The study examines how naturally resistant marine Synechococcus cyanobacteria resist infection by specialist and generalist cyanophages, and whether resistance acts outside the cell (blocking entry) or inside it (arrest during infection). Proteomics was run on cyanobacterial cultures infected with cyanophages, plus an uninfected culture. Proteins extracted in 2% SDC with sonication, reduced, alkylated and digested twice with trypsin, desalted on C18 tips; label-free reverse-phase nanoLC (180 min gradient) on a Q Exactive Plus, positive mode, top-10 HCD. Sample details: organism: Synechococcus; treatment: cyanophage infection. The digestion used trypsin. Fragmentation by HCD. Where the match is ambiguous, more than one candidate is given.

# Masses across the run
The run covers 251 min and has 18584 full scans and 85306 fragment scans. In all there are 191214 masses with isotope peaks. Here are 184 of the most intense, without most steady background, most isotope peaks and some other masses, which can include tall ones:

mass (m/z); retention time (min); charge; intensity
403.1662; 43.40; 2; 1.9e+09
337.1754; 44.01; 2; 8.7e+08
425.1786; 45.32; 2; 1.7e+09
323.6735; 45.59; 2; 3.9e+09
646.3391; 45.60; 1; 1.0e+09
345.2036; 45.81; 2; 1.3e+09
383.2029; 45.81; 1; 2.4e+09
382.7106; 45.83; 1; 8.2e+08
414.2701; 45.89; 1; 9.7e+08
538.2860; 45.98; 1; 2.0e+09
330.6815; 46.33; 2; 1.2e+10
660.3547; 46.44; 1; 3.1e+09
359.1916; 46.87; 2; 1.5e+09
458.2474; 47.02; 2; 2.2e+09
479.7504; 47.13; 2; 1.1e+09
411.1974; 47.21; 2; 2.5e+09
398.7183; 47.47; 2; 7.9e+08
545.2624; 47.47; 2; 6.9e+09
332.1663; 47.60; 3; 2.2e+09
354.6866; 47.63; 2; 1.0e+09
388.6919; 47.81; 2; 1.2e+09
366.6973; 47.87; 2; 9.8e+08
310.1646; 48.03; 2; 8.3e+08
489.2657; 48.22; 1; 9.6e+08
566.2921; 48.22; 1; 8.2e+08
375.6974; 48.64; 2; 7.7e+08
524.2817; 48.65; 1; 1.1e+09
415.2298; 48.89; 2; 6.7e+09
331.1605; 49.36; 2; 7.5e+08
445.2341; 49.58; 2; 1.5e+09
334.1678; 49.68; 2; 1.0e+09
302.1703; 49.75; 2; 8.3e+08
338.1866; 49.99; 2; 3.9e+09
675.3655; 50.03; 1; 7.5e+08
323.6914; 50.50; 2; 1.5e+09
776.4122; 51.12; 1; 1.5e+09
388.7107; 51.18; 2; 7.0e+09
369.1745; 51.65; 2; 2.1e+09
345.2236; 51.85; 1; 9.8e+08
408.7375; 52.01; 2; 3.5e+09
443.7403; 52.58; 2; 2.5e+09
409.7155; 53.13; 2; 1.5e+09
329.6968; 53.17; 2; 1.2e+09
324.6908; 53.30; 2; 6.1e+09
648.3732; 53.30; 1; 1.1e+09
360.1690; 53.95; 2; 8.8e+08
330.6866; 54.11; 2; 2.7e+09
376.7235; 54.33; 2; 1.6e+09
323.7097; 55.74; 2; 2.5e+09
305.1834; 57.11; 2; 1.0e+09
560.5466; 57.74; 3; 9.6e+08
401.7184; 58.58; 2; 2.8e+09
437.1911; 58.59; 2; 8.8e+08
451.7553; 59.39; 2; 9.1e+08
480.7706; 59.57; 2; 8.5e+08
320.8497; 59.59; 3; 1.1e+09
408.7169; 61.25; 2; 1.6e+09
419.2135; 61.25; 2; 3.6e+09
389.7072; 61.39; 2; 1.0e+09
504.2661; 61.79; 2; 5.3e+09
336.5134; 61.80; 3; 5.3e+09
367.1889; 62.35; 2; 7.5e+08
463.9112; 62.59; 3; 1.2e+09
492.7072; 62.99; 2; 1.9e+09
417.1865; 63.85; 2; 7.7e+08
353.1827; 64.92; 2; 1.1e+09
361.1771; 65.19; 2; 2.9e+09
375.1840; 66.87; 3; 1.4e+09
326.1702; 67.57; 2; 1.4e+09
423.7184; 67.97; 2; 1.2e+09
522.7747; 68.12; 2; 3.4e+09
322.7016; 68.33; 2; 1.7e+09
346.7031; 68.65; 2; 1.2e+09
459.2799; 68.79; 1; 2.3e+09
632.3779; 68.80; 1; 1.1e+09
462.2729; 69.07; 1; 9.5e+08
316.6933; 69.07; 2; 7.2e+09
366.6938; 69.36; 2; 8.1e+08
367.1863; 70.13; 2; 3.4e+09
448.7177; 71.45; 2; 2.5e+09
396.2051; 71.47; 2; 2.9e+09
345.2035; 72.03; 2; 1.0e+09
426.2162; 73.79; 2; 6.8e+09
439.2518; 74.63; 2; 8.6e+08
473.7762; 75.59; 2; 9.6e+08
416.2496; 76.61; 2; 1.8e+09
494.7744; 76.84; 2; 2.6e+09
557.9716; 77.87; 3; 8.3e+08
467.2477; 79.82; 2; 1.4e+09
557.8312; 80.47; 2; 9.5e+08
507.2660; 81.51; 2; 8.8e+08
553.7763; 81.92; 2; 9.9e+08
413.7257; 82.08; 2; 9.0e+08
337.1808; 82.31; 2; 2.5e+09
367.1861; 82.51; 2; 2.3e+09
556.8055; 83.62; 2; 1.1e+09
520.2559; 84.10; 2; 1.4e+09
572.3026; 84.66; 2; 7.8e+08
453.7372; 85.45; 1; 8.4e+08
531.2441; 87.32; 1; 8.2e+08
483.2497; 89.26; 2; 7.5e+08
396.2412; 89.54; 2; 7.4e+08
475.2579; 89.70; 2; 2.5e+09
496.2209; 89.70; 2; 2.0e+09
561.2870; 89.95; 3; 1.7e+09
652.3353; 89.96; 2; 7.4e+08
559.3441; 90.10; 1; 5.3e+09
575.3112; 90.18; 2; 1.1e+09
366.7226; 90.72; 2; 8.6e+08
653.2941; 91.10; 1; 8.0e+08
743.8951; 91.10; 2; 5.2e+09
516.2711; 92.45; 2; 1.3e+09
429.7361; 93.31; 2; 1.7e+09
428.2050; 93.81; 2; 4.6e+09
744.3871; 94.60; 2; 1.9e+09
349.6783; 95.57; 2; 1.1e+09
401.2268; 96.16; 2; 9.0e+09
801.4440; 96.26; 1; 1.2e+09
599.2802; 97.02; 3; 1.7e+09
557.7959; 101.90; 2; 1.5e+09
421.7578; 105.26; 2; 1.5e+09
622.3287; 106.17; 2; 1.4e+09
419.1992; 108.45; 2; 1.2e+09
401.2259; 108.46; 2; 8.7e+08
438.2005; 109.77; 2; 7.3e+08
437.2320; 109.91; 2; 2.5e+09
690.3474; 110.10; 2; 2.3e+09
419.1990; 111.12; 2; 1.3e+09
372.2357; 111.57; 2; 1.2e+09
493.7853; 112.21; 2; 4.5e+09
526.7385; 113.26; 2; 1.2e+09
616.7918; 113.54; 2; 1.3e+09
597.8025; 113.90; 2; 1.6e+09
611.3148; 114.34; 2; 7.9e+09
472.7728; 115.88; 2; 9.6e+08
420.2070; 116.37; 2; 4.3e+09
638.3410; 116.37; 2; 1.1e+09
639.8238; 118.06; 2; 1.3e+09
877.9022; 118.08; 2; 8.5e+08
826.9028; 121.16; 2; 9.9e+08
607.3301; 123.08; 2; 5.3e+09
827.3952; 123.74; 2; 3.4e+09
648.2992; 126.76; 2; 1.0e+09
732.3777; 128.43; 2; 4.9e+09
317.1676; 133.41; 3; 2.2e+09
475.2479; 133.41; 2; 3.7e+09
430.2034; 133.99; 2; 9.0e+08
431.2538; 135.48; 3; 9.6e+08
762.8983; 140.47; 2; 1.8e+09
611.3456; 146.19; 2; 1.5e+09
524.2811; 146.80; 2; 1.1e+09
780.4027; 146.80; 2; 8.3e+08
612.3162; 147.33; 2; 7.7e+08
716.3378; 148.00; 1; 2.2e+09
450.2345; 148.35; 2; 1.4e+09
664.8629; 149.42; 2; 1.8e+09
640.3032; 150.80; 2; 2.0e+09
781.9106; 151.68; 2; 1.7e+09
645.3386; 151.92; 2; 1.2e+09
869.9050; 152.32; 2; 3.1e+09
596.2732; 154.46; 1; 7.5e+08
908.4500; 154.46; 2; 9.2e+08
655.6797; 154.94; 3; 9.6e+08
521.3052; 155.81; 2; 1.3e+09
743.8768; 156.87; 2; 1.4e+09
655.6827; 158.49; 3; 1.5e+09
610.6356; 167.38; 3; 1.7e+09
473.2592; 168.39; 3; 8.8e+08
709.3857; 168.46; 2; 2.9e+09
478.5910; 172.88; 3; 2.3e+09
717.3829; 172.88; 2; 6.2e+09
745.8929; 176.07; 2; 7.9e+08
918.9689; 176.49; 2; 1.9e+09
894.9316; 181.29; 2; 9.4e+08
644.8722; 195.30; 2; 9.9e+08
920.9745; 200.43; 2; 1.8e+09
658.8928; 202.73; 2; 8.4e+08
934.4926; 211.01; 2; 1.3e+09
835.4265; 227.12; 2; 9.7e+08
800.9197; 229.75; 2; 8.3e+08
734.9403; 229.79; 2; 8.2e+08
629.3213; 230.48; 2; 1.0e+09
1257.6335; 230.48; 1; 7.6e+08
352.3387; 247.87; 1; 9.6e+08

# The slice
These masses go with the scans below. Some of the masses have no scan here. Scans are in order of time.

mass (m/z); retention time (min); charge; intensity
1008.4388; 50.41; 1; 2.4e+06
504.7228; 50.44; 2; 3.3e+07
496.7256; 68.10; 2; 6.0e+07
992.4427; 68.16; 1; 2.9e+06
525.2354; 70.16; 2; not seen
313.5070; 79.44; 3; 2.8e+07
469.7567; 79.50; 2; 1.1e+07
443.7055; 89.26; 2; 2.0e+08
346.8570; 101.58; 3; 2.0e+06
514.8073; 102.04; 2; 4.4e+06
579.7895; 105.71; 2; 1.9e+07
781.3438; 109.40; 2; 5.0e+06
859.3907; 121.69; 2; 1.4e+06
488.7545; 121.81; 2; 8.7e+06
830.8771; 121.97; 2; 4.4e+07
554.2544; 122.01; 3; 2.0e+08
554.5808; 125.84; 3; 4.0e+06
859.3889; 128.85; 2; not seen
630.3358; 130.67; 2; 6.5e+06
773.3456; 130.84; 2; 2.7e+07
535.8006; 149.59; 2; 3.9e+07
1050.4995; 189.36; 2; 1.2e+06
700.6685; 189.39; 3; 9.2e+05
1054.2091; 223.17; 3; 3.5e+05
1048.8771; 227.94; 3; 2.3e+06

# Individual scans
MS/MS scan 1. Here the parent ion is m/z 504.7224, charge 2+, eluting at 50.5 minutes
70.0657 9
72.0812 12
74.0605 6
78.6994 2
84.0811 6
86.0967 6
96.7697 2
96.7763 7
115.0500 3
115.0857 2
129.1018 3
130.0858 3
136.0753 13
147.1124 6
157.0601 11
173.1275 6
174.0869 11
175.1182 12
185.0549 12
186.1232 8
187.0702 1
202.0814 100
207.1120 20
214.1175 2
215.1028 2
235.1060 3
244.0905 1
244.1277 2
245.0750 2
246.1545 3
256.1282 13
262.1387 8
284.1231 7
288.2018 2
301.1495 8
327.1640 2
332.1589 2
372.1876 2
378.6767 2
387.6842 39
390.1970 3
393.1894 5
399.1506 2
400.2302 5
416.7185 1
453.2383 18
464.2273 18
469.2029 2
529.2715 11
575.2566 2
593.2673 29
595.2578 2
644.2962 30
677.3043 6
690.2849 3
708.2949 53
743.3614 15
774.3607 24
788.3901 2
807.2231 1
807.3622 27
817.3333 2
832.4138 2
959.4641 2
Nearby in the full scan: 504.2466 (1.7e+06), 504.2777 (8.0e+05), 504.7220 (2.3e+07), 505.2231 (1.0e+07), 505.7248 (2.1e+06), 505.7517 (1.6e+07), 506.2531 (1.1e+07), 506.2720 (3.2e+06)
Plausible peptides:
- SNVDEAM[+15.9949]AR [firm, 99%]
Annotated peaks: imm(V) 72.0812 | a(2) 174.0869 | y(1) 175.1182 | b(2)-NH3 185.0549 | NV-CO internal 186.1232 | b(2) 202.0814 | NV internal 214.1175 | VD internal 215.1028 | DE internal 245.0750 | y(2) 246.1545 | b(3)-NH3 284.1231 | b(3) 301.1495 | y(3) 393.1894 | b(4)-NH3 399.1506 | y(4)-CH4SO 400.2302 | y(4) 464.2273 | y(5)-CH4SO 529.2715 | y(5)-H2O 575.2566 | y(5) 593.2673 | y(6)-CH4SO 644.2962 | y(6)-H2O 690.2849 | y(6) 708.2949 | y(7)-CH4SO 743.3614 | y(7) 807.3622

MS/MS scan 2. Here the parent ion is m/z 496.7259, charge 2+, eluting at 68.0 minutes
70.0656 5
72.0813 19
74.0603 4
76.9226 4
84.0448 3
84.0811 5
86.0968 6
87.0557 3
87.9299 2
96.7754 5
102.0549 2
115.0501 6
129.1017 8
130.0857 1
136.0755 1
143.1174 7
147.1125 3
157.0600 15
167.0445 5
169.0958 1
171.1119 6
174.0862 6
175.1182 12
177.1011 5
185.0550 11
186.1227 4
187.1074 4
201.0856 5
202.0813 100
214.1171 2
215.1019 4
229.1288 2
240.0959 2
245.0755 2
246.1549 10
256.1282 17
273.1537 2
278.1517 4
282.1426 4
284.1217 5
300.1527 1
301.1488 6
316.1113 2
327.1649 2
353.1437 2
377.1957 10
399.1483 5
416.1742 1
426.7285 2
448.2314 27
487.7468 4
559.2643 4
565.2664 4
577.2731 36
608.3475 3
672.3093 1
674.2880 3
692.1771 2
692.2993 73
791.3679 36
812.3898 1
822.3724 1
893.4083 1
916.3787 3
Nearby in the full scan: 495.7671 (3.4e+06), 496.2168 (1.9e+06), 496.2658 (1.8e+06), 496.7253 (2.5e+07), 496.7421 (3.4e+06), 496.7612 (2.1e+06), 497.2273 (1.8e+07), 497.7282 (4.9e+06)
Against scan 1, this peptide measures about 15.99 Da lighter. Shared peaks include scan 1's b(2), b(3), y(1) and y(2). Moved by the same mass: scan 1's y(3) to 377.1957, y(4) to 448.2314, y(5) to 577.2731, y(6) to 692.2993, y(7) to 791.3679.
Plausible peptides:
- SNVDEAMAR [firm, 99%]
Annotated peaks: imm(V) 72.0813 | imm(E-H2O) 84.0448 | imm(N) 87.0557 | imm(E) 102.0549 | a(2) 174.0862 | y(1) 175.1182 | b(2)-NH3 185.0550 | NV-CO internal 186.1227 | VD-CO internal 187.1074 | EA internal 201.0856 | b(2) 202.0813 | NV internal 214.1171 | VD internal 215.1019 | y(2)-NH3 229.1288 | DE internal 245.0755 | y(2) 246.1549 | a(3) 273.1537 | b(3)-NH3 284.1217 | b(3) 301.1488 | DEA internal 316.1113 | y(3) 377.1957 | b(4)-NH3 399.1483 | b(4) 416.1742 | y(4) 448.2314 | y(5)-H2O 559.2643 | y(5) 577.2731 | y(6)-H2O 674.2880 | y(6) 692.2993 | y(7) 791.3679

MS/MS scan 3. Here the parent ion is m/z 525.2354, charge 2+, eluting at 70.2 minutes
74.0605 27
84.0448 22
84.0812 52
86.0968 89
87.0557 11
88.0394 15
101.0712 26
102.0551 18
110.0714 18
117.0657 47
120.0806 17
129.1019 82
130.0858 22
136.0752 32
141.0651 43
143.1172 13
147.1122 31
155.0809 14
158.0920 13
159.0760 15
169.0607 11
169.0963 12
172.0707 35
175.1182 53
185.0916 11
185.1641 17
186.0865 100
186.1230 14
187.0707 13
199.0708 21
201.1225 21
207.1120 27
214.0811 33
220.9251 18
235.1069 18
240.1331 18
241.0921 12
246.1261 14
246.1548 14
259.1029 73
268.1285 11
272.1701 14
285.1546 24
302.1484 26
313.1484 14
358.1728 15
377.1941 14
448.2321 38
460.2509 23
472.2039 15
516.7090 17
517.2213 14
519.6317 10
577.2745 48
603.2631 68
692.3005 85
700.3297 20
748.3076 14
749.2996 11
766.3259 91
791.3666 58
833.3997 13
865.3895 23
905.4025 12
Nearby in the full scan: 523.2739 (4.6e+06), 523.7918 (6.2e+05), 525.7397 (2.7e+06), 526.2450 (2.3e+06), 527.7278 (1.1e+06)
Against scan 2, this peptide measures about 57.02 Da heavier. Shared peaks include that scan's y(1), y(2), y(3), y(4), y(5), y(6) and y(7). Moved by the same mass: scan 2's b(2) to 259.1029, b(3) to 358.1728.
Plausible peptides:
- [+57.0215]-SNVDEAMAR [good, 85%]
- something else [speculative, 15%]
Annotated peaks: imm(E-H2O) 84.0448 | imm(N) 87.0557 | imm(D) 88.0394 | imm(E) 102.0551 | a(1) 117.0657 | y(1)-NH3 158.0920 | y(1) 175.1182 | b(2)-H2O 241.0921 | y(2) 246.1548 | b(2) 259.1029 | b(3) 358.1728 | y(3) 377.1941 | y(4) 448.2321 | y(5) 577.2745 | y(6) 692.3005 | y(7) 791.3666 | y(8) 905.4025

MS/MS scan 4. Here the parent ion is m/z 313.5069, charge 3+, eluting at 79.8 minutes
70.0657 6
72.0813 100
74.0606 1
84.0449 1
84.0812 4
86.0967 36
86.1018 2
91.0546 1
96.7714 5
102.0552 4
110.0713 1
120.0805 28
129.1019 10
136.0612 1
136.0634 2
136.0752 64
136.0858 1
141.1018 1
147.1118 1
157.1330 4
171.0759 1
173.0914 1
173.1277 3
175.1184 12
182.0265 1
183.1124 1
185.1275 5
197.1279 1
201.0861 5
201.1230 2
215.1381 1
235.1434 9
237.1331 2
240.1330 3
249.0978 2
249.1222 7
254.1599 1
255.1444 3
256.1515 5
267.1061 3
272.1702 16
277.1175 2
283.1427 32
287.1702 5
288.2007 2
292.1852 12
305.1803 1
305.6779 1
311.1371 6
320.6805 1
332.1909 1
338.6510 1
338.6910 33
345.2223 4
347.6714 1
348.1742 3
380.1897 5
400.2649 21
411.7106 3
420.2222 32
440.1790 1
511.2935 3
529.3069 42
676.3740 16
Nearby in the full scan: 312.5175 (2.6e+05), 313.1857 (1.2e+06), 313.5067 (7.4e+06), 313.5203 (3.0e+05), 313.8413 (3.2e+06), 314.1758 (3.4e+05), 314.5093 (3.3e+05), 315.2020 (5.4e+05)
Plausible peptides:
- VYFEKPR [firm, 99%]
Annotated peaks: imm(P) 70.0657 | imm(V) 72.0813 | imm(E-H2O) 84.0449 | imm(K-NH3) 84.0812 | imm(E) 102.0552 | imm(F) 120.0805 | imm(Y) 136.0752 | y(1) 175.1184 | a(2) 235.1434 | FE-CO internal 249.1222 | y(2)-H2O 254.1599 | y(2)-NH3 255.1444 | y(4)-H2O++ 256.1515 | y(2) 272.1702 | FE internal 277.1175 | YF-CO internal 283.1427 | YF internal 311.1371 | y(5)++ 338.6910 | y(3) 400.2649 | y(6)-NH3++ 411.7106 | y(6)++ 420.2222 | YFE internal 440.1790 | y(4)-H2O 511.2935 | y(4) 529.3069 | y(5) 676.3740

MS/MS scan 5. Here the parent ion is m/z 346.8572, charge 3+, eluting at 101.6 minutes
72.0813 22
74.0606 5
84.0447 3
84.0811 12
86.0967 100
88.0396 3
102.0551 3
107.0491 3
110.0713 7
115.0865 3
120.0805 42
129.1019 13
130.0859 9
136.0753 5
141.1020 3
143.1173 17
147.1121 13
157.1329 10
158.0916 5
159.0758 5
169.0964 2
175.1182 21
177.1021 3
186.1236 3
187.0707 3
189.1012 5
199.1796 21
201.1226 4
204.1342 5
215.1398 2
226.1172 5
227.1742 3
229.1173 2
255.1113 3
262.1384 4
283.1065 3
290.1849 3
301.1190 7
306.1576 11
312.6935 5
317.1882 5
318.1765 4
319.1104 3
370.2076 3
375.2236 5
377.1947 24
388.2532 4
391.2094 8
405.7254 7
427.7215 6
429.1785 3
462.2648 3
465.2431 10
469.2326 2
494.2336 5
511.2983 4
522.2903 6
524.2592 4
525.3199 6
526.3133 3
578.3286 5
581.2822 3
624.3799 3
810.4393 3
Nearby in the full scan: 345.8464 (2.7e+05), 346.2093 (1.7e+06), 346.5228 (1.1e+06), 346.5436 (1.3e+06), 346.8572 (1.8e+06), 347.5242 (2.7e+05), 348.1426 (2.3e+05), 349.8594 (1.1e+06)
Plausible peptides:
- ALDDLHNLK [firm, 99%]
Annotated peaks: y(1)++ 74.0606 | imm(K-NH3) 84.0811 | imm(L/I) 86.0967 | imm(D) 88.0396 | imm(H) 110.0713 | y(1)-H2O 129.1019 | y(1)-NH3 130.0859 | y(1) 147.1121 | a(2) 157.1329 | y(5)++ 312.6935 | y(6)++ 370.2076 | y(7)++ 427.7215 | y(4) 511.2983 | y(5) 624.3799

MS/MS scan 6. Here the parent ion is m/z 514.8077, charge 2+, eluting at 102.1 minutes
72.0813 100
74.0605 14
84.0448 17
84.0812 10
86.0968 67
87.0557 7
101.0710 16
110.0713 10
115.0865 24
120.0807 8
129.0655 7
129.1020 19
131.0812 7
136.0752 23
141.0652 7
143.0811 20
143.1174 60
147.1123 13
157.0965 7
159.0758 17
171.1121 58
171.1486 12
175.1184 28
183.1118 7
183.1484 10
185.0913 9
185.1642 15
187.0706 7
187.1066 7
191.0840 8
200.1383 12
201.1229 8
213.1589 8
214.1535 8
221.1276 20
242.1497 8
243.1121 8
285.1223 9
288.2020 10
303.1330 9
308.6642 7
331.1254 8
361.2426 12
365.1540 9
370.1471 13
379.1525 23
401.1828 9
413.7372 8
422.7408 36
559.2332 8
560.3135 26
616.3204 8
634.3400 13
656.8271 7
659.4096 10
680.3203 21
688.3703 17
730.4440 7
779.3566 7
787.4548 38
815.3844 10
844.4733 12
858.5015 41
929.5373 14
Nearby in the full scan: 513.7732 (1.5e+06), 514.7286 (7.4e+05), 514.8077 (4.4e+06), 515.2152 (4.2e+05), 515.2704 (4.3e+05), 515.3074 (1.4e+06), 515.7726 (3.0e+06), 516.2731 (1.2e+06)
Plausible peptides:
- VAAGANAITLK [firm, 99%]
Annotated peaks: imm(V) 72.0813 | imm(T) 74.0605 | imm(K-NH3) 84.0812 | imm(L/I) 86.0968 | imm(N) 87.0557 | AG-CO internal 101.0710 | AA-CO internal 115.0865 | AG internal 129.0655 | y(1)-H2O 129.1020 | AA internal 143.0811 | a(2) 143.1174 | y(1) 147.1123 | b(2) 171.1121 | a(3) 214.1535 | b(3) 242.1497 | y(3) 361.2426 | y(6) 659.4096 | y(7) 730.4440 | y(9) 858.5015 | y(10) 929.5373

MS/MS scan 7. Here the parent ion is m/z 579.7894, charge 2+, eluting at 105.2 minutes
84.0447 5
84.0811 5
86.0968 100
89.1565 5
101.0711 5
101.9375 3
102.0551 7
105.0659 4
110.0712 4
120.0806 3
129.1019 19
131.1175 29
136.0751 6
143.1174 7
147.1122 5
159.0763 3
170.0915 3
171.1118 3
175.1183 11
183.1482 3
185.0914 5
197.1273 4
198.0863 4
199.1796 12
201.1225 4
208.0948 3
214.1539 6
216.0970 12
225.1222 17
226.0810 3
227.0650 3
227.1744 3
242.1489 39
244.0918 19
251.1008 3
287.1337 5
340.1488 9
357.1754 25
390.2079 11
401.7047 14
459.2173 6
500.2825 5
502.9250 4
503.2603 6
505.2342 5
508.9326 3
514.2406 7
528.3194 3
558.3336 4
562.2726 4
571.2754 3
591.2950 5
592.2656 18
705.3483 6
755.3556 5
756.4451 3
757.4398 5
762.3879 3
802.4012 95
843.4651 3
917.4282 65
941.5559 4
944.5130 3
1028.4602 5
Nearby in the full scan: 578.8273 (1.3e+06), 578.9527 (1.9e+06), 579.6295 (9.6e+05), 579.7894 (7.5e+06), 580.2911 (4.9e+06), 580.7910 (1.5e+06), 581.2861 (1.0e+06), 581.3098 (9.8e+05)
Plausible peptides:
- LQDPLSDQSR [firm, 99%]
Annotated peaks: imm(Q-NH3) 84.0447 | imm(L/I) 86.0968 | imm(Q) 101.0711 | y(1) 175.1183 | QS-H2O internal 198.0863 | LS internal 201.1225 | a(2) 214.1539 | QS internal 216.0970 | b(2)-NH3 225.1222 | b(2) 242.1489 | QD internal 244.0918 | b(3)-NH3 340.1488 | b(3) 357.1754 | y(3) 390.2079 | y(7)++ 401.7047 | y(8)++ 459.2173 | y(4) 505.2342 | y(9)-H2O++ 514.2406 | prec-NH3++ 571.2754 | y(5) 592.2656 | y(6) 705.3483 | y(7) 802.4012 | y(8) 917.4282 | y(9)-NH3 1028.4602

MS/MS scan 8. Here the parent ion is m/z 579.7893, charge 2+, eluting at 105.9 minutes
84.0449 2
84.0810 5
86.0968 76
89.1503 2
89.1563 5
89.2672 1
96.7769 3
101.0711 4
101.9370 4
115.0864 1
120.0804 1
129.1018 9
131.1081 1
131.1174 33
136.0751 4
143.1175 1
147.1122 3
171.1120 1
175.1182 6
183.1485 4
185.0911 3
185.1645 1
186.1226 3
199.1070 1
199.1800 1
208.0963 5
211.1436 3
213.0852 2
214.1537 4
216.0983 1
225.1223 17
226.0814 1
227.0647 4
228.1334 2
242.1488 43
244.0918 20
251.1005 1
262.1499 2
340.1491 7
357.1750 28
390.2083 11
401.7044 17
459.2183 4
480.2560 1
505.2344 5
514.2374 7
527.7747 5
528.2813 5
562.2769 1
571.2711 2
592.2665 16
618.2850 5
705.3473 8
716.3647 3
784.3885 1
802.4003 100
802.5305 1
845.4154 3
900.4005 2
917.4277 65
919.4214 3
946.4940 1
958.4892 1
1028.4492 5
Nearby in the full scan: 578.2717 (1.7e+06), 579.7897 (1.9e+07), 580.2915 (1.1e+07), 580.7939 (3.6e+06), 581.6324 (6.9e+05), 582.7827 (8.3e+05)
The same precursor as scan 7. Recurring here: scan 7's y(3), y(4), y(5), y(6), y(7), y(7)++, y(8) and y(8)++.
Plausible peptides:
- LQDPLSDQSR [firm, 99%]
Annotated peaks: imm(Q-NH3) 84.0449 | imm(L/I) 86.0968 | imm(Q) 101.0711 | y(1) 175.1182 | PL-CO internal 183.1485 | DP-CO internal 185.0911 | PL internal 211.1436 | DP internal 213.0852 | a(2) 214.1537 | QS internal 216.0983 | b(2)-NH3 225.1223 | b(2) 242.1488 | QD internal 244.0918 | y(2) 262.1499 | b(3)-NH3 340.1491 | b(3) 357.1750 | y(3) 390.2083 | y(7)++ 401.7044 | y(8)++ 459.2183 | y(4) 505.2344 | y(9)-H2O++ 514.2374 | prec-NH3++ 571.2711 | y(5) 592.2665 | y(6) 705.3473 | y(7)-H2O 784.3885 | y(7) 802.4003 | y(8)-NH3 900.4005 | y(8) 917.4277

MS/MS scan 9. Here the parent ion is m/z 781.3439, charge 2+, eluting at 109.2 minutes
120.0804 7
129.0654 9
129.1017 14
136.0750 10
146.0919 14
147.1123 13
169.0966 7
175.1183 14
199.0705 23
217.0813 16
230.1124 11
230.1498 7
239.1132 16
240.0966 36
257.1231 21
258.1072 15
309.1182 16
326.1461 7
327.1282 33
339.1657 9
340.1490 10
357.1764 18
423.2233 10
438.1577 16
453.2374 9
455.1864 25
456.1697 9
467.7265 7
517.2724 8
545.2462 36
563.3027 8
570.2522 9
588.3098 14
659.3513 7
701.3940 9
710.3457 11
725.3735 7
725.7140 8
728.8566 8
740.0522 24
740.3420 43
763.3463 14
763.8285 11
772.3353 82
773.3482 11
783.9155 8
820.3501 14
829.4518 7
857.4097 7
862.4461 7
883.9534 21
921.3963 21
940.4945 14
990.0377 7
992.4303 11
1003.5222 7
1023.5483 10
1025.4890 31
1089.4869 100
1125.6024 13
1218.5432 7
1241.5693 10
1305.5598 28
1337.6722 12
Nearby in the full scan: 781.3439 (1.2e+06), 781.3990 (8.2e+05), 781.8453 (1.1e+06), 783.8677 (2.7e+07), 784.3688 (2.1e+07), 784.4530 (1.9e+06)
Plausible peptides:
- QQSEPATSYM[+15.9949]FEK [firm, 99%]
Annotated peaks: imm(F) 120.0804 | y(1)-H2O 129.1017 | imm(Y) 136.0750 | y(1) 147.1123 | PA internal 169.0966 | SE-H2O internal 199.0705 | SE internal 217.0813 | b(2)-H2O 239.1132 | b(2)-NH3 240.0966 | b(2) 257.1231 | b(3)-H2O 326.1461 | b(3)-NH3 327.1282 | PATS internal 357.1764 | y(3) 423.2233 | b(4)-H2O 455.1864 | b(4)-NH3 456.1697 | y(9)++ 545.2462 | b(5) 570.2522 | prec-H2O++ 772.3353 | y(6) 820.3501 | y(7) 921.3963 | b(9) 992.4303 | y(9)-CH4SO 1025.4890 | y(9) 1089.4869 | y(11)-CH4SO 1241.5693 | y(11) 1305.5598

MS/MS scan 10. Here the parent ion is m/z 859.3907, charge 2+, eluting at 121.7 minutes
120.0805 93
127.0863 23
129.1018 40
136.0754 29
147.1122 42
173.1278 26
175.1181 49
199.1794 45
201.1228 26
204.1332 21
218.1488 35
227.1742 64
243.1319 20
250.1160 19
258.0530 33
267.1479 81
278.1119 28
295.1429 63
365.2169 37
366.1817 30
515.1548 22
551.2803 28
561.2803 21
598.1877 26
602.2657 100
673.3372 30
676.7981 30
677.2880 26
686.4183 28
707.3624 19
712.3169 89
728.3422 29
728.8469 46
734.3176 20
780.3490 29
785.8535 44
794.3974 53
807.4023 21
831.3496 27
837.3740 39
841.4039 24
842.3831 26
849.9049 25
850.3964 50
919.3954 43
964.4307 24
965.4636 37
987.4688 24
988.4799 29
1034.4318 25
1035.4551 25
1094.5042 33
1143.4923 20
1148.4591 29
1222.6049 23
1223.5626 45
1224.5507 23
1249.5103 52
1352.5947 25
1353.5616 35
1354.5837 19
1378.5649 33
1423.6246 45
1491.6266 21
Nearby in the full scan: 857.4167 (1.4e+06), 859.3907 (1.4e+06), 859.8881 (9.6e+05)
Plausible peptides:
- FFAEEEK[+57.0215]NDADFAK [fair, 65%]
- FFAEEEKND[+57.0215]ADFAK [speculative, 10%]
- something else [speculative, 25%]
Annotated peaks (top candidate): imm(F) 120.0805 | y(1)-H2O 129.1018 | y(1) 147.1122 | y(2)-NH3 201.1228 | y(2) 218.1488 | a(2) 267.1479 | b(2) 295.1429 | y(3) 365.2169 | b(3) 366.1817 | y(5) 551.2803 | y(11)++ 676.7981 | y(12)++ 712.3169 | y(7) 780.3490 | y(13)++ 785.8535 | y(8) 965.4636 | y(9) 1094.5042 | y(11) 1352.5947 | b(11) 1353.5616 | y(12) 1423.6246

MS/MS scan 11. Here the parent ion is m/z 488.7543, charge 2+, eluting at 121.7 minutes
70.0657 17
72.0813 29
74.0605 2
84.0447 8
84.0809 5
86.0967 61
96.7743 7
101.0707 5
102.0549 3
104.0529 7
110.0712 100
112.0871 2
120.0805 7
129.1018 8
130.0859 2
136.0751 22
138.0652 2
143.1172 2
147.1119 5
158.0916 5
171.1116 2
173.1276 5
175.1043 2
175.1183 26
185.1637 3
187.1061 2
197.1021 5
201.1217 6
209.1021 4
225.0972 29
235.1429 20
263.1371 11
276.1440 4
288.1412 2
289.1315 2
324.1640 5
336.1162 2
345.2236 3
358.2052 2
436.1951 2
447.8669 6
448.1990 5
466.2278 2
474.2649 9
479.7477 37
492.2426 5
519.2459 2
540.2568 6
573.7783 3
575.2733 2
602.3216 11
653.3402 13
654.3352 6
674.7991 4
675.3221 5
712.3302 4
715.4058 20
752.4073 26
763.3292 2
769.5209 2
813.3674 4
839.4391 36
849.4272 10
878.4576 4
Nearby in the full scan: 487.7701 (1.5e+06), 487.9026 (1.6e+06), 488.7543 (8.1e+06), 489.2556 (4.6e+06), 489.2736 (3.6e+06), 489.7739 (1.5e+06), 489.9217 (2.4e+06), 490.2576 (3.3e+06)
Plausible peptides:
- HSVISFMR [firm, 98%]
Annotated peaks: imm(V) 72.0813 | imm(L/I) 86.0967 | imm(M) 104.0529 | imm(H) 110.0712 | imm(R-NH3) 112.0871 | imm(F) 120.0805 | y(1)-NH3 158.0916 | IS-CO internal 173.1276 | y(1) 175.1183 | SV internal 187.1061 | a(2) 197.1021 | IS internal 201.1217 | b(2) 225.0972 | y(2)-NH3 289.1315 | b(3) 324.1640 | y(3)-NH3 436.1951 | prec-H2O++ 479.7477 | y(4) 540.2568 | y(5) 653.3402 | y(6) 752.4073 | y(7) 839.4391

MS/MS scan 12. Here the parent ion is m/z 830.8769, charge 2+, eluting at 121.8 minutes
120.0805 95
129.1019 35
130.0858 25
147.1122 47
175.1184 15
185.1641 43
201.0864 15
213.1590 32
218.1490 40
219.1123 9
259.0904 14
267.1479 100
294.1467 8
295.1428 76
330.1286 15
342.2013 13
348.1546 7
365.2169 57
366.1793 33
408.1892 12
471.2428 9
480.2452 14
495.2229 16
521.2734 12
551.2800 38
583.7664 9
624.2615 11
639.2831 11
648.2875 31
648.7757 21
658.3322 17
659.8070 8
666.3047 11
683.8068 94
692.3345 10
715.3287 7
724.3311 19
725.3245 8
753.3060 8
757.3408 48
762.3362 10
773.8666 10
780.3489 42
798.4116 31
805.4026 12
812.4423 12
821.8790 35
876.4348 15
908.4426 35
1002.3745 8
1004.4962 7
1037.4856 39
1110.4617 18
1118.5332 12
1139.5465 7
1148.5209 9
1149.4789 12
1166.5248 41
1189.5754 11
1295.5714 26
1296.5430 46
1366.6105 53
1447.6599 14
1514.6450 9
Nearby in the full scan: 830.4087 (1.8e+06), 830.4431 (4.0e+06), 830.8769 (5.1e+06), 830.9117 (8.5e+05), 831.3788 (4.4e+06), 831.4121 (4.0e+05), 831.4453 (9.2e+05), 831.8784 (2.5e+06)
Plausible peptides:
- FFAEEEKNDADFAK [firm, 99%]
Annotated peaks: imm(F) 120.0805 | y(1)-H2O 129.1019 | y(1)-NH3 130.0858 | y(1) 147.1122 | AE internal 201.0864 | y(2) 218.1490 | FA internal 219.1123 | EE internal 259.0904 | a(2) 267.1479 | b(2) 295.1428 | AEE internal 330.1286 | FAE internal 348.1546 | y(3) 365.2169 | b(3) 366.1793 | y(4) 480.2452 | b(4) 495.2229 | y(5) 551.2800 | y(10)++ 583.7664 | b(5) 624.2615 | y(11)-H2O++ 639.2831 | y(11)++ 648.2875 | b(11)++ 648.7757 | y(6) 666.3047 | y(12)++ 683.8068 | b(6) 753.3060 | y(13)++ 757.3408 | y(7)-H2O 762.3362 | y(7) 780.3489 | y(8) 908.4426 | y(9) 1037.4856 | b(9) 1110.4617 | y(10)-H2O 1148.5209 | y(10) 1166.5248 | y(11) 1295.5714 | b(11) 1296.5430 | y(12) 1366.6105 | b(13) 1514.6450

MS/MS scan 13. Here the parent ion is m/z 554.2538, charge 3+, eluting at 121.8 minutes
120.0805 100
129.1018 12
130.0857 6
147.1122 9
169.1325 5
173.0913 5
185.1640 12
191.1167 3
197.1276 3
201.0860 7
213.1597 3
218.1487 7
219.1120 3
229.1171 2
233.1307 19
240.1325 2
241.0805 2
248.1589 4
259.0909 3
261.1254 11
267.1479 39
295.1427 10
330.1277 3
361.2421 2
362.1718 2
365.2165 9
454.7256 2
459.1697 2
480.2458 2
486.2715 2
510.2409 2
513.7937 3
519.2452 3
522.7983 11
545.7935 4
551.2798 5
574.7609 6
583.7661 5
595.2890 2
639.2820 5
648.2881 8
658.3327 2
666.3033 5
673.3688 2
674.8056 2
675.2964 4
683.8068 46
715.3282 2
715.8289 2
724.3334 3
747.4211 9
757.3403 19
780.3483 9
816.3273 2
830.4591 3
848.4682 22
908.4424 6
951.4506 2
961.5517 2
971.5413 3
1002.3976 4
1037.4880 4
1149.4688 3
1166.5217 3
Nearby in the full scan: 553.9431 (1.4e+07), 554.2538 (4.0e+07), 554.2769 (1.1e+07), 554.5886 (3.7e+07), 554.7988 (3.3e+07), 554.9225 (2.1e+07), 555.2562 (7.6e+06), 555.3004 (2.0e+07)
The same neutral mass as scan 12, in a different charge state and at about the same time. Recurring here: scan 12's y(7), y(8), y(9), y(10), y(10)++, y(11)++, y(12)++ and y(13)++.
Plausible peptides:
- FFAEEEKNDADFAK [firm, 99%]
Annotated peaks: imm(F) 120.0805 | y(1)-H2O 129.1018 | y(1)-NH3 130.0857 | y(1) 147.1122 | AE-CO internal 173.0913 | FA-CO internal 191.1167 | AE internal 201.0860 | y(2) 218.1487 | FA internal 219.1120 | EE-H2O internal 241.0805 | EE internal 259.0909 | a(2) 267.1479 | b(2) 295.1427 | AEE internal 330.1277 | y(3) 365.2165 | y(8)++ 454.7256 | AEEE internal 459.1697 | y(4) 480.2458 | y(9)-H2O++ 510.2409 | y(9)++ 519.2452 | y(5) 551.2798 | y(10)-H2O++ 574.7609 | y(10)++ 583.7661 | y(11)-H2O++ 639.2820 | y(11)++ 648.2881 | y(6) 666.3033 | y(12)-H2O++ 674.8056 | y(12)-NH3++ 675.2964 | y(12)++ 683.8068 | y(13)++ 757.3403 | y(7) 780.3483 | y(8) 908.4424 | y(9) 1037.4880 | y(10) 1166.5217
Probably mixed in: M[+15.9949]LTGTDLLTK, 2+, precursor 554.80. Ions: y(2) 248.1589 | b(2) 261.1254 | y(3) 361.2421 | b(3) 362.1718 | y(7) 747.4211 | y(8) 848.4682 | y(9) 961.5517

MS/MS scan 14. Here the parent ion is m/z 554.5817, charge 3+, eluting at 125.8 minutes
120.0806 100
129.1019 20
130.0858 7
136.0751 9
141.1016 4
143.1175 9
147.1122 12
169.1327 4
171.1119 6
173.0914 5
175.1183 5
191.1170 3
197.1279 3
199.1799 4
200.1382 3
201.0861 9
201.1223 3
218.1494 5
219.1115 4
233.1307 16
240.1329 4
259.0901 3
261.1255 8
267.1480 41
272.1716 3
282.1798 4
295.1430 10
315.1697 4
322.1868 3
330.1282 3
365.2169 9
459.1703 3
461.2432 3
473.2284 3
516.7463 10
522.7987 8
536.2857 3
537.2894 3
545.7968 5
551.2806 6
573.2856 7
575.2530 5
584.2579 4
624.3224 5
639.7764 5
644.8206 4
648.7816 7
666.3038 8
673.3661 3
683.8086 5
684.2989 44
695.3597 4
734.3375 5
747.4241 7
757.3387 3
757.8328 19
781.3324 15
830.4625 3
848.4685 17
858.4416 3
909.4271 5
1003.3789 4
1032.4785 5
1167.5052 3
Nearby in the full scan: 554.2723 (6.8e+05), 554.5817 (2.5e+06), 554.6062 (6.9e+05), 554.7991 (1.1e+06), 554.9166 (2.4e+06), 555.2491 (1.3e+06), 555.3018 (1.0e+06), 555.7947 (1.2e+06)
Against scan 13, this peptide measures about 0.98 Da heavier. The peaks in common include scan 13's b(2), y(1), y(2), y(3), y(5) and y(6). Shifted by that mass, divided by the ion's charge: that scan's y(7) to 781.3324, y(8) to 909.4271, y(10) to 1167.5052, y(10)++ to 584.2579, y(11)++ to 648.7816.
Plausible peptides:
- FFAEEEKN[+0.9840]DADFAK [firm, 99%]
Annotated peaks: imm(F) 120.0806 | y(1)-H2O 129.1019 | y(1)-NH3 130.0858 | y(1) 147.1122 | AE-CO internal 173.0914 | FA-CO internal 191.1170 | y(2)-H2O 200.1382 | AE internal 201.0861 | y(2)-NH3 201.1223 | y(2) 218.1494 | FA internal 219.1115 | EE internal 259.0901 | a(2) 267.1480 | b(2) 295.1430 | AEE internal 330.1282 | y(3) 365.2169 | AEEE internal 459.1703 | y(5) 551.2806 | y(10)-H2O++ 575.2530 | y(10)++ 584.2579 | y(11)-H2O++ 639.7764 | y(11)++ 648.7816 | y(6) 666.3038 | y(12)++ 684.2989 | y(13)++ 757.8328 | y(7) 781.3324 | y(8) 909.4271 | y(10) 1167.5052

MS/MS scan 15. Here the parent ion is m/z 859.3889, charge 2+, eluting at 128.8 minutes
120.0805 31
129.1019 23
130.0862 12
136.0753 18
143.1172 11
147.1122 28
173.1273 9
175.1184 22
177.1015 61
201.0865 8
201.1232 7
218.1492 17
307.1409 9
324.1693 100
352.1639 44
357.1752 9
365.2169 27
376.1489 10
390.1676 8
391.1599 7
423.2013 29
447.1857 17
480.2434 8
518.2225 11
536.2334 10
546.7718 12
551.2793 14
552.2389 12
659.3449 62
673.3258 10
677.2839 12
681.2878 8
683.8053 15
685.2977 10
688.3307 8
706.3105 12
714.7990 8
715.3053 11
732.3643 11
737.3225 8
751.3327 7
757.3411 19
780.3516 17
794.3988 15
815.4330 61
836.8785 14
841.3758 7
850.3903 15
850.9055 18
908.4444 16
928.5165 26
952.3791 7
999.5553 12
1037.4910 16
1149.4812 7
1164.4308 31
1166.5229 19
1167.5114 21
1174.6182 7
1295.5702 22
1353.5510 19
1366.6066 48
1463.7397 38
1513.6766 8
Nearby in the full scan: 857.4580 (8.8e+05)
Against scan 13, the neutral mass is about 57.02 Da heavier. The peaks in common include that scan's y(4), y(5), y(7), y(8), y(9), y(10), y(12)++ and y(13)++. Shifted by that mass: scan 13's b(2) to 352.1639.
Plausible peptides:
- [+57.0215]-FFAEEEKNDADFAK [fair, 80%]
- something else [speculative, 20%]
Annotated peaks: imm(F) 120.0805 | y(1)-H2O 129.1019 | y(1)-NH3 130.0862 | y(1) 147.1122 | a(1) 177.1015 | AE internal 201.0865 | y(2)-NH3 201.1232 | y(2) 218.1492 | a(2) 324.1693 | b(2) 352.1639 | y(3) 365.2169 | b(3) 423.2013 | y(4) 480.2434 | b(8)-NH3++ 518.2225 | y(5) 551.2793 | b(4) 552.2389 | b(11)++ 677.2839 | b(5) 681.2878 | y(12)++ 683.8053 | y(13)++ 757.3411 | y(7) 780.3516 | y(8) 908.4444 | y(9) 1037.4910 | b(9)-H2O 1149.4812 | y(10) 1166.5229 | y(11) 1295.5702 | b(11) 1353.5510 | y(12) 1366.6066 | y(13) 1513.6766

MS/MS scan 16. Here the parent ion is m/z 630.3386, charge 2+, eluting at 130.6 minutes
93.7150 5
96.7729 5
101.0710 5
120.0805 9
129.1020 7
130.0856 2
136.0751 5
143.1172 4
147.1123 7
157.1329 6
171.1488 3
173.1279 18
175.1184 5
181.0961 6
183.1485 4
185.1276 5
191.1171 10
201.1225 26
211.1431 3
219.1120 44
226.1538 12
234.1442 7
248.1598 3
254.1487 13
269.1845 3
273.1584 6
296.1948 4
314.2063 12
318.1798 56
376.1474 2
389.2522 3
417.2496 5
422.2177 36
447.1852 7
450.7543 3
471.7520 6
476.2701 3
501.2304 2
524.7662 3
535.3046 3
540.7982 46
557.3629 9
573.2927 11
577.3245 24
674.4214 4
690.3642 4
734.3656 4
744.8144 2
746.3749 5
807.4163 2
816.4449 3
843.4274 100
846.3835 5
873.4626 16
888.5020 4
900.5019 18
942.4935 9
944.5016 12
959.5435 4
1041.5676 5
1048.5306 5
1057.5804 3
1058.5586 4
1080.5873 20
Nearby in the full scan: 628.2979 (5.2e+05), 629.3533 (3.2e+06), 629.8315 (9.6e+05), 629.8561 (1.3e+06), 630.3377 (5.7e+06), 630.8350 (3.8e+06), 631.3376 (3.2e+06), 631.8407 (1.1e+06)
Plausible peptides:
- AFVVPGSEQVAR [good, 90%]
Annotated peaks: imm(Q) 101.0710 | imm(F) 120.0805 | y(1) 175.1184 | a(2) 191.1171 | b(2) 219.1120 | VPG internal 254.1487 | VVP internal 296.1948 | b(3) 318.1798 | a(4) 389.2522 | b(4) 417.2496 | y(8)++ 422.2177 | y(9)++ 471.7520 | y(7) 746.3749 | y(8) 843.4274 | y(9) 942.4935 | y(10) 1041.5676

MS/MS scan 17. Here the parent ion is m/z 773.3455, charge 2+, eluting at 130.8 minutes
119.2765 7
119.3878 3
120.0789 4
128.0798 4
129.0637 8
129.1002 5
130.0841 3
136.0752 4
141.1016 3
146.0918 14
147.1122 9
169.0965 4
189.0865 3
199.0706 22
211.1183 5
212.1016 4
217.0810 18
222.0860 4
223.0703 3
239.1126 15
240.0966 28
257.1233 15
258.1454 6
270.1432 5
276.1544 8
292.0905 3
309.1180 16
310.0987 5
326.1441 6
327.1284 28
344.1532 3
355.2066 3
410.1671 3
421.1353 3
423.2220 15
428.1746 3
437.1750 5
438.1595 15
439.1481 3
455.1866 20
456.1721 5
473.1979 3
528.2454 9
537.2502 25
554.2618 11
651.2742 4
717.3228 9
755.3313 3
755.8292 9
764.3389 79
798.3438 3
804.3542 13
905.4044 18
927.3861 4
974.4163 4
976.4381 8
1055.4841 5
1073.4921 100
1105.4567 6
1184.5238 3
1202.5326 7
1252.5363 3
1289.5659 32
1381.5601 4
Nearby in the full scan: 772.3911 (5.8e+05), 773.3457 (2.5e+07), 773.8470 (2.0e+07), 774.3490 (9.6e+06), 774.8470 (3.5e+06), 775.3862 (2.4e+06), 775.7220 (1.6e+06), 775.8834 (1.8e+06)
Compared with scan 9, this peptide measures about 16.00 Da lighter. Shared peaks include scan 9's b(2), y(1) and y(3). Shifted by that mass, divided by the ion's charge: that scan's y(6) to 804.3542, y(7) to 905.4044, y(9) to 1073.4921, y(9)++ to 537.2502, y(11) to 1289.5659.
Plausible peptides:
- QQSEPATSYMFEK [firm, 99%]
Annotated peaks: imm(F) 120.0789 | y(1)-H2O 129.1002 | y(1)-NH3 130.0841 | imm(Y) 136.0752 | PA-CO internal 141.1016 | y(1) 147.1122 | PA internal 169.0965 | TS internal 189.0865 | SE-H2O internal 199.0706 | SE internal 217.0810 | b(2)-H2O 239.1126 | b(2)-NH3 240.0966 | b(2) 257.1233 | y(2)-H2O 258.1454 | PAT internal 270.1432 | y(2) 276.1544 | b(3)-H2O 326.1441 | b(3)-NH3 327.1284 | b(3) 344.1532 | y(3) 423.2220 | b(4)-H2O 455.1866 | b(4)-NH3 456.1721 | b(4) 473.1979 | y(9)-H2O++ 528.2454 | y(9)++ 537.2502 | y(4) 554.2618 | PATSYM internal 651.2742 | y(5) 717.3228 | prec-H2O++ 764.3389 | y(6) 804.3542 | y(7) 905.4044 | b(9)-H2O 974.4163 | y(8) 976.4381 | y(9)-H2O 1055.4841 | y(9) 1073.4921 | b(10)-H2O 1105.4567 | y(10)-H2O 1184.5238 | y(10) 1202.5326 | y(11) 1289.5659 | b(12)-H2O 1381.5601

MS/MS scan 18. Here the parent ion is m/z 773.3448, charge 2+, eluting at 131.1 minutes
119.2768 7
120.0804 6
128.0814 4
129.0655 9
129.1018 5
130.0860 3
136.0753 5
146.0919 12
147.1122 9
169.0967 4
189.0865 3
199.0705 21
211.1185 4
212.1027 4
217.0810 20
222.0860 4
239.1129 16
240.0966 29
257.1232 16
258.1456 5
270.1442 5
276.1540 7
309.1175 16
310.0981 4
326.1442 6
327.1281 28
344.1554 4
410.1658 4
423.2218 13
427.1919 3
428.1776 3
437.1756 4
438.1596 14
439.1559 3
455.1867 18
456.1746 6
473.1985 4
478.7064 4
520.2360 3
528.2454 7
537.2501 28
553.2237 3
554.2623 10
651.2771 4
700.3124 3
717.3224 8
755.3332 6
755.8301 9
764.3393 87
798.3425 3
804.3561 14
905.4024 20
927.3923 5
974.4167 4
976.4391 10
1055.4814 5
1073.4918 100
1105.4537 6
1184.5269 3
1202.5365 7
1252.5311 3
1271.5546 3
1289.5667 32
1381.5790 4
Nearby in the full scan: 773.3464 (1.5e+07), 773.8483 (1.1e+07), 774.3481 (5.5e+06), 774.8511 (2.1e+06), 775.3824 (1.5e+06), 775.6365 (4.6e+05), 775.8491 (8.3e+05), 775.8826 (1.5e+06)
The same precursor as scan 17 and at about the same time. Shared peaks include that scan's y(5), y(6), y(7), y(8), y(9), y(9)++, y(10) and y(11).
Plausible peptides:
- QQSEPATSYMFEK [firm, 99%]
Annotated peaks: imm(F) 120.0804 | y(1)-H2O 129.1018 | y(1)-NH3 130.0860 | imm(Y) 136.0753 | y(1) 147.1122 | PA internal 169.0967 | TS internal 189.0865 | SE-H2O internal 199.0705 | SE internal 217.0810 | b(2)-H2O 239.1129 | b(2)-NH3 240.0966 | b(2) 257.1232 | y(2)-H2O 258.1456 | PAT internal 270.1442 | y(2) 276.1540 | b(3)-H2O 326.1442 | b(3)-NH3 327.1281 | b(3) 344.1554 | y(3) 423.2218 | b(4)-H2O 455.1867 | b(4)-NH3 456.1746 | b(4) 473.1985 | PATSY internal 520.2360 | y(9)-H2O++ 528.2454 | y(9)++ 537.2501 | b(5)-NH3 553.2237 | y(4) 554.2623 | PATSYM internal 651.2771 | y(5) 717.3224 | prec-H2O++ 764.3393 | y(6) 804.3561 | y(7) 905.4024 | b(9)-H2O 974.4167 | y(8) 976.4391 | y(9)-H2O 1055.4814 | y(9) 1073.4918 | b(10)-H2O 1105.4537 | y(10)-H2O 1184.5269 | y(10) 1202.5365 | b(11)-H2O 1252.5311 | y(11)-H2O 1271.5546 | y(11) 1289.5667 | b(12)-H2O 1381.5790

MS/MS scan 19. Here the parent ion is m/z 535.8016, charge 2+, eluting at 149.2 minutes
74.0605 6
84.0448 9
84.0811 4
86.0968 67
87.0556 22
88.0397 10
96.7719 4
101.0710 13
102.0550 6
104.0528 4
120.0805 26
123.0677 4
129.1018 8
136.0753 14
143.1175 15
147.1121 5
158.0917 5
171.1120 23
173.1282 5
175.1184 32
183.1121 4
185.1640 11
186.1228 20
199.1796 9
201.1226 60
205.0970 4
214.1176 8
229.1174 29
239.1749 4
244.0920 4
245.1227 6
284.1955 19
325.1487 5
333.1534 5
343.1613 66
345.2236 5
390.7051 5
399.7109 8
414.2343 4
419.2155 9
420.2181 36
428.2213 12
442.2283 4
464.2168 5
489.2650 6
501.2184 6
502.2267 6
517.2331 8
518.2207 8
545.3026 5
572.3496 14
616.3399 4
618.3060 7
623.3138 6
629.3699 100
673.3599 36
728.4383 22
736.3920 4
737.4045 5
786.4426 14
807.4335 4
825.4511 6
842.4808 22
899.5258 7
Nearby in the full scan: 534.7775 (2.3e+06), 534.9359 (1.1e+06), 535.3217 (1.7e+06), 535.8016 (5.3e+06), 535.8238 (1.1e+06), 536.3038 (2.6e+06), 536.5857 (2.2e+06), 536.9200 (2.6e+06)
Plausible peptides:
- DLNVGGGLGIR [firm, 99%]
Annotated peaks: imm(L/I) 86.0968 | imm(N) 87.0556 | a(1) 88.0397 | GL-CO internal 143.1175 | y(1)-NH3 158.0917 | GL internal 171.1120 | y(1) 175.1184 | NV-CO internal 186.1228 | a(2) 201.1226 | NV internal 214.1176 | b(2) 229.1174 | LGI internal 284.1955 | b(3)-H2O 325.1487 | b(3) 343.1613 | y(3) 345.2236 | a(4) 414.2343 | b(4) 442.2283 | y(6) 572.3496 | y(7) 629.3699 | y(8) 728.4383 | y(9)-NH3 825.4511 | y(9) 842.4808

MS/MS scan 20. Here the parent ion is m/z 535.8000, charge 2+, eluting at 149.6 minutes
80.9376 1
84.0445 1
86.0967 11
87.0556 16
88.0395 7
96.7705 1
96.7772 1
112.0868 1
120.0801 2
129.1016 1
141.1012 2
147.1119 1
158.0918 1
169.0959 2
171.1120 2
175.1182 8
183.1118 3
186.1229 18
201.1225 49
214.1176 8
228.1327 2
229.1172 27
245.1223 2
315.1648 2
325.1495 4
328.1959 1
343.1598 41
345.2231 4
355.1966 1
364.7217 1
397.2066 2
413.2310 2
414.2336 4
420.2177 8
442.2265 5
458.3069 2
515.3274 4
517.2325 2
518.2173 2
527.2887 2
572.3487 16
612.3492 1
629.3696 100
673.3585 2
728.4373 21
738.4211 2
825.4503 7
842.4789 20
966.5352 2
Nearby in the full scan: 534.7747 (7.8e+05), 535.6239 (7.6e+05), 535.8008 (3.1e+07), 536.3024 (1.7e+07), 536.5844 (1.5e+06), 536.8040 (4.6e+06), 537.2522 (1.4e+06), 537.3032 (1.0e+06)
The same precursor as scan 19 and at about the same time. Recurring here: scan 19's b(3), b(4), y(1), y(3), y(6), y(7), y(8) and y(9).
Plausible peptides:
- DLNVGGGLGIR [firm, 99%]
Annotated peaks: imm(L/I) 86.0967 | imm(N) 87.0556 | a(1) 88.0395 | imm(R-NH3) 112.0868 | y(1)-NH3 158.0918 | GL internal 171.1120 | y(1) 175.1182 | NV-CO internal 186.1229 | a(2) 201.1225 | NV internal 214.1176 | LN internal 228.1327 | b(2) 229.1172 | a(3) 315.1648 | b(3)-H2O 325.1495 | y(3)-NH3 328.1959 | b(3) 343.1598 | y(3) 345.2231 | y(8)++ 364.7217 | y(9)-NH3++ 413.2310 | a(4) 414.2336 | b(4) 442.2265 | y(4) 458.3069 | y(5) 515.3274 | prec-NH3++ 527.2887 | y(6) 572.3487 | y(7)-NH3 612.3492 | y(7) 629.3696 | y(8) 728.4373 | y(9)-NH3 825.4503 | y(9) 842.4789

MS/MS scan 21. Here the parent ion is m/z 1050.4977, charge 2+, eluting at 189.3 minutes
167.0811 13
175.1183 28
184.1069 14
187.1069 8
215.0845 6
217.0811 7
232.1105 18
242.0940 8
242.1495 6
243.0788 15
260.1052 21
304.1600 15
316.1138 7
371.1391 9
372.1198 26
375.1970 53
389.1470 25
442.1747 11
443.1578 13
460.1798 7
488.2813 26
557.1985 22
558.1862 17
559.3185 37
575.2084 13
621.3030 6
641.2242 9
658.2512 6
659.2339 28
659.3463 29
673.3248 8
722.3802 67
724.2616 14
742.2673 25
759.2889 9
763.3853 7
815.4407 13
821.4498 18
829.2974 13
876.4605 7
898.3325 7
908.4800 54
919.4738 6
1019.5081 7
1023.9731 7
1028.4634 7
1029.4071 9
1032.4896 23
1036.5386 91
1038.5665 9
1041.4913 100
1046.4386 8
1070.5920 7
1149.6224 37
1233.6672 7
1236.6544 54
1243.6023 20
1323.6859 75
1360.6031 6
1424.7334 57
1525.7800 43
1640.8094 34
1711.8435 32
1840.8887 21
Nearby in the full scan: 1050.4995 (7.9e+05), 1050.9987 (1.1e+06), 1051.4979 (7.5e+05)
Plausible peptides:
- QMEADTTSSIQSVYALAER [firm, 99%]
Annotated peaks: y(1) 175.1183 | SV internal 187.1069 | DT internal 217.0811 | a(2) 232.1105 | b(2)-H2O 242.0940 | IQ internal 242.1495 | b(2)-NH3 243.0788 | b(2) 260.1052 | y(2) 304.1600 | EAD internal 316.1138 | b(3)-H2O 371.1391 | b(3)-NH3 372.1198 | y(3) 375.1970 | b(3) 389.1470 | b(4)-H2O 442.1747 | b(4)-NH3 443.1578 | b(4) 460.1798 | y(4) 488.2813 | b(5)-H2O 557.1985 | b(5)-NH3 558.1862 | y(5) 559.3185 | b(5) 575.2084 | b(6)-H2O 658.2512 | b(6)-NH3 659.2339 | y(6) 722.3802 | b(7)-H2O 759.2889 | y(7) 821.4498 | y(8) 908.4800 | y(9)-NH3 1019.5081 | y(9) 1036.5386 | prec-H2O++ 1041.4913 | b(10)-H2O 1046.4386 | y(10) 1149.6224 | y(11) 1236.6544 | y(12) 1323.6859 | b(13)-H2O 1360.6031 | y(13) 1424.7334 | y(14) 1525.7800 | y(15) 1640.8094 | y(16) 1711.8435 | y(17) 1840.8887

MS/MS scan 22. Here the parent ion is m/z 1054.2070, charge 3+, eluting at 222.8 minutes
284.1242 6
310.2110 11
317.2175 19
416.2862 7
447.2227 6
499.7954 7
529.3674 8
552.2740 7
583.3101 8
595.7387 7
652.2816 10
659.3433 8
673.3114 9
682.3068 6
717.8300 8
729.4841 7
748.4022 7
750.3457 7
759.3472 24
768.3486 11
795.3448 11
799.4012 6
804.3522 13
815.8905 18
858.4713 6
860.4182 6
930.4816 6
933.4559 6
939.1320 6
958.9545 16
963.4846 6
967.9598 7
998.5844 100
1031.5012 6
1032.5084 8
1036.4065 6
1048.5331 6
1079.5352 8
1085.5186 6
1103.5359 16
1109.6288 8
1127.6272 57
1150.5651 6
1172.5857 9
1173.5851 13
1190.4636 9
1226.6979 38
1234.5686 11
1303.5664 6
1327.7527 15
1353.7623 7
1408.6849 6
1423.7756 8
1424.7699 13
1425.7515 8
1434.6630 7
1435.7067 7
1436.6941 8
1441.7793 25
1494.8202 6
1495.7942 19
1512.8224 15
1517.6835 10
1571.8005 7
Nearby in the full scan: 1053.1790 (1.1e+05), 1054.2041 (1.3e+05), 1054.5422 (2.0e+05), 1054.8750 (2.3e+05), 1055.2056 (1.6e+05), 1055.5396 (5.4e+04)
Plausible peptides:
- LTLPM[+15.9949]SGTGSAAMEATLANTVEPGDTVLVAVK [firm, 99%]
Annotated peaks: EPG internal 284.1242 | b(3)-H2O 310.2110 | y(3) 317.2175 | y(4) 416.2862 | y(10)++ 499.7954 | y(5) 529.3674 | PGDTVL internal 583.3101 | b(6) 659.3433 | y(7) 729.4841 | y(15)-NH3++ 748.4022 | b(8)-H2O 799.4012 | y(10) 998.5844 | b(11) 1032.5084 | prec-NH3+++ 1048.5331 | b(12)-H2O 1085.5186 | b(12) 1103.5359 | y(11)-H2O 1109.6288 | y(11) 1127.6272 | y(12) 1226.6979 | b(13) 1234.5686 | y(13) 1327.7527 | y(29)-NH3++ 1408.6849 | y(14)-H2O 1423.7756 | y(14)-NH3 1424.7699 | b(15) 1434.6630 | y(14) 1441.7793 | y(15)-H2O 1494.8202 | y(15)-NH3 1495.7942 | y(15) 1512.8224 | b(16)-H2O 1517.6835

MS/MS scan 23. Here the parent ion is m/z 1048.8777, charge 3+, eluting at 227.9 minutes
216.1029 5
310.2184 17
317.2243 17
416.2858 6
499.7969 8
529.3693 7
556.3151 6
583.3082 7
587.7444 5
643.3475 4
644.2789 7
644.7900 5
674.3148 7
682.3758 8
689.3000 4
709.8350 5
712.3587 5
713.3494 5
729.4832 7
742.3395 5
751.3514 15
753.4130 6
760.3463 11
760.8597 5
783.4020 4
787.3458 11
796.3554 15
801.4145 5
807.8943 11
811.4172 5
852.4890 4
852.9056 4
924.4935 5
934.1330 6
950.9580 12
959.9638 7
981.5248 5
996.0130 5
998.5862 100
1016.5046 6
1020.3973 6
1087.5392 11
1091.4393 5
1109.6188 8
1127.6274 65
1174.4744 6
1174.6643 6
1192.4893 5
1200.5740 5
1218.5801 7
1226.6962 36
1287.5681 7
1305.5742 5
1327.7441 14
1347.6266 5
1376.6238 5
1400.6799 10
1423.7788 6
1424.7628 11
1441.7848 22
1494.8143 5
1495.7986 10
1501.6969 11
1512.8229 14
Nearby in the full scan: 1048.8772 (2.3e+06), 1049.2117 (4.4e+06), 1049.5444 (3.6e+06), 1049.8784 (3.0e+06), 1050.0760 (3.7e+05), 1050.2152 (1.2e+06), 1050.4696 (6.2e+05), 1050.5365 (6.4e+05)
Against scan 22, this peptide measures about 15.99 Da lighter. Recurring here: that scan's y(7), y(10), y(10)++, y(11), y(12), y(13), y(14) and y(15). Moved by the same mass: scan 22's b(6) to 643.3475, b(11) to 1016.5046, b(12) to 1087.5392, b(13) to 1218.5801.
Plausible peptides:
- LTLPMSGTGSAAMEATLANTVEPGDTVLVAVK [firm, 99%]
Annotated peaks: y(4) 416.2858 | y(10)++ 499.7969 | y(5) 529.3693 | b(5) 556.3151 | PGDTVL internal 583.3082 | b(6) 643.3475 | y(7) 729.4832 | b(8)-H2O 783.4020 | b(8) 801.4145 | y(10) 998.5862 | b(11) 1016.5046 | b(12) 1087.5392 | y(11)-H2O 1109.6188 | y(11) 1127.6274 | b(13)-H2O 1200.5740 | b(13) 1218.5801 | y(12) 1226.6962 | y(13) 1327.7441 | b(14) 1347.6266 | y(14)-H2O 1423.7788 | y(14)-NH3 1424.7628 | y(14) 1441.7848 | y(15)-H2O 1494.8143 | y(15)-NH3 1495.7986 | b(16)-H2O 1501.6969 | y(15) 1512.8229

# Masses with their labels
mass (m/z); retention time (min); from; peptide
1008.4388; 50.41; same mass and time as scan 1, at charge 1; SNVDEAM[+15.9949]AR
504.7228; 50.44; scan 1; SNVDEAM[+15.9949]AR
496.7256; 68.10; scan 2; SNVDEAMAR
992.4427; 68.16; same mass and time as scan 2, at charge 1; SNVDEAMAR
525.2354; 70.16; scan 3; [+57.0215]-SNVDEAMAR
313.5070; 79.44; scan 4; VYFEKPR
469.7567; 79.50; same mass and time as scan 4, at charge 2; VYFEKPR
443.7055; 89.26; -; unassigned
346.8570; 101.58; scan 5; ALDDLHNLK
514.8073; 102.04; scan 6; VAAGANAITLK
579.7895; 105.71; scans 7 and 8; LQDPLSDQSR
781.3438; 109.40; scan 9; QQSEPATSYM[+15.9949]FEK
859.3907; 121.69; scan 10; FFAEEEK[+57.0215]NDADFAK (uncertain)
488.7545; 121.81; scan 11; HSVISFMR
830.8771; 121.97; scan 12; FFAEEEKNDADFAK
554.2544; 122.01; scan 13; FFAEEEKNDADFAK
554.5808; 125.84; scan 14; FFAEEEKN[+0.9840]DADFAK
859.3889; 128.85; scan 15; [+57.0215]-FFAEEEKNDADFAK (uncertain)
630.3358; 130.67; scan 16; AFVVPGSEQVAR
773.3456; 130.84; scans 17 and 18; QQSEPATSYMFEK
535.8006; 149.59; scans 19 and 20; DLNVGGGLGIR
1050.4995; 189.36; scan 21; QMEADTTSSIQSVYALAER
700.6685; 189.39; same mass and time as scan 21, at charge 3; QMEADTTSSIQSVYALAER
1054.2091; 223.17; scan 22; LTLPM[+15.9949]SGTGSAAMEATLANTVEPGDTVLVAVK
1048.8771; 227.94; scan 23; LTLPMSGTGSAAMEATLANTVEPGDTVLVAVK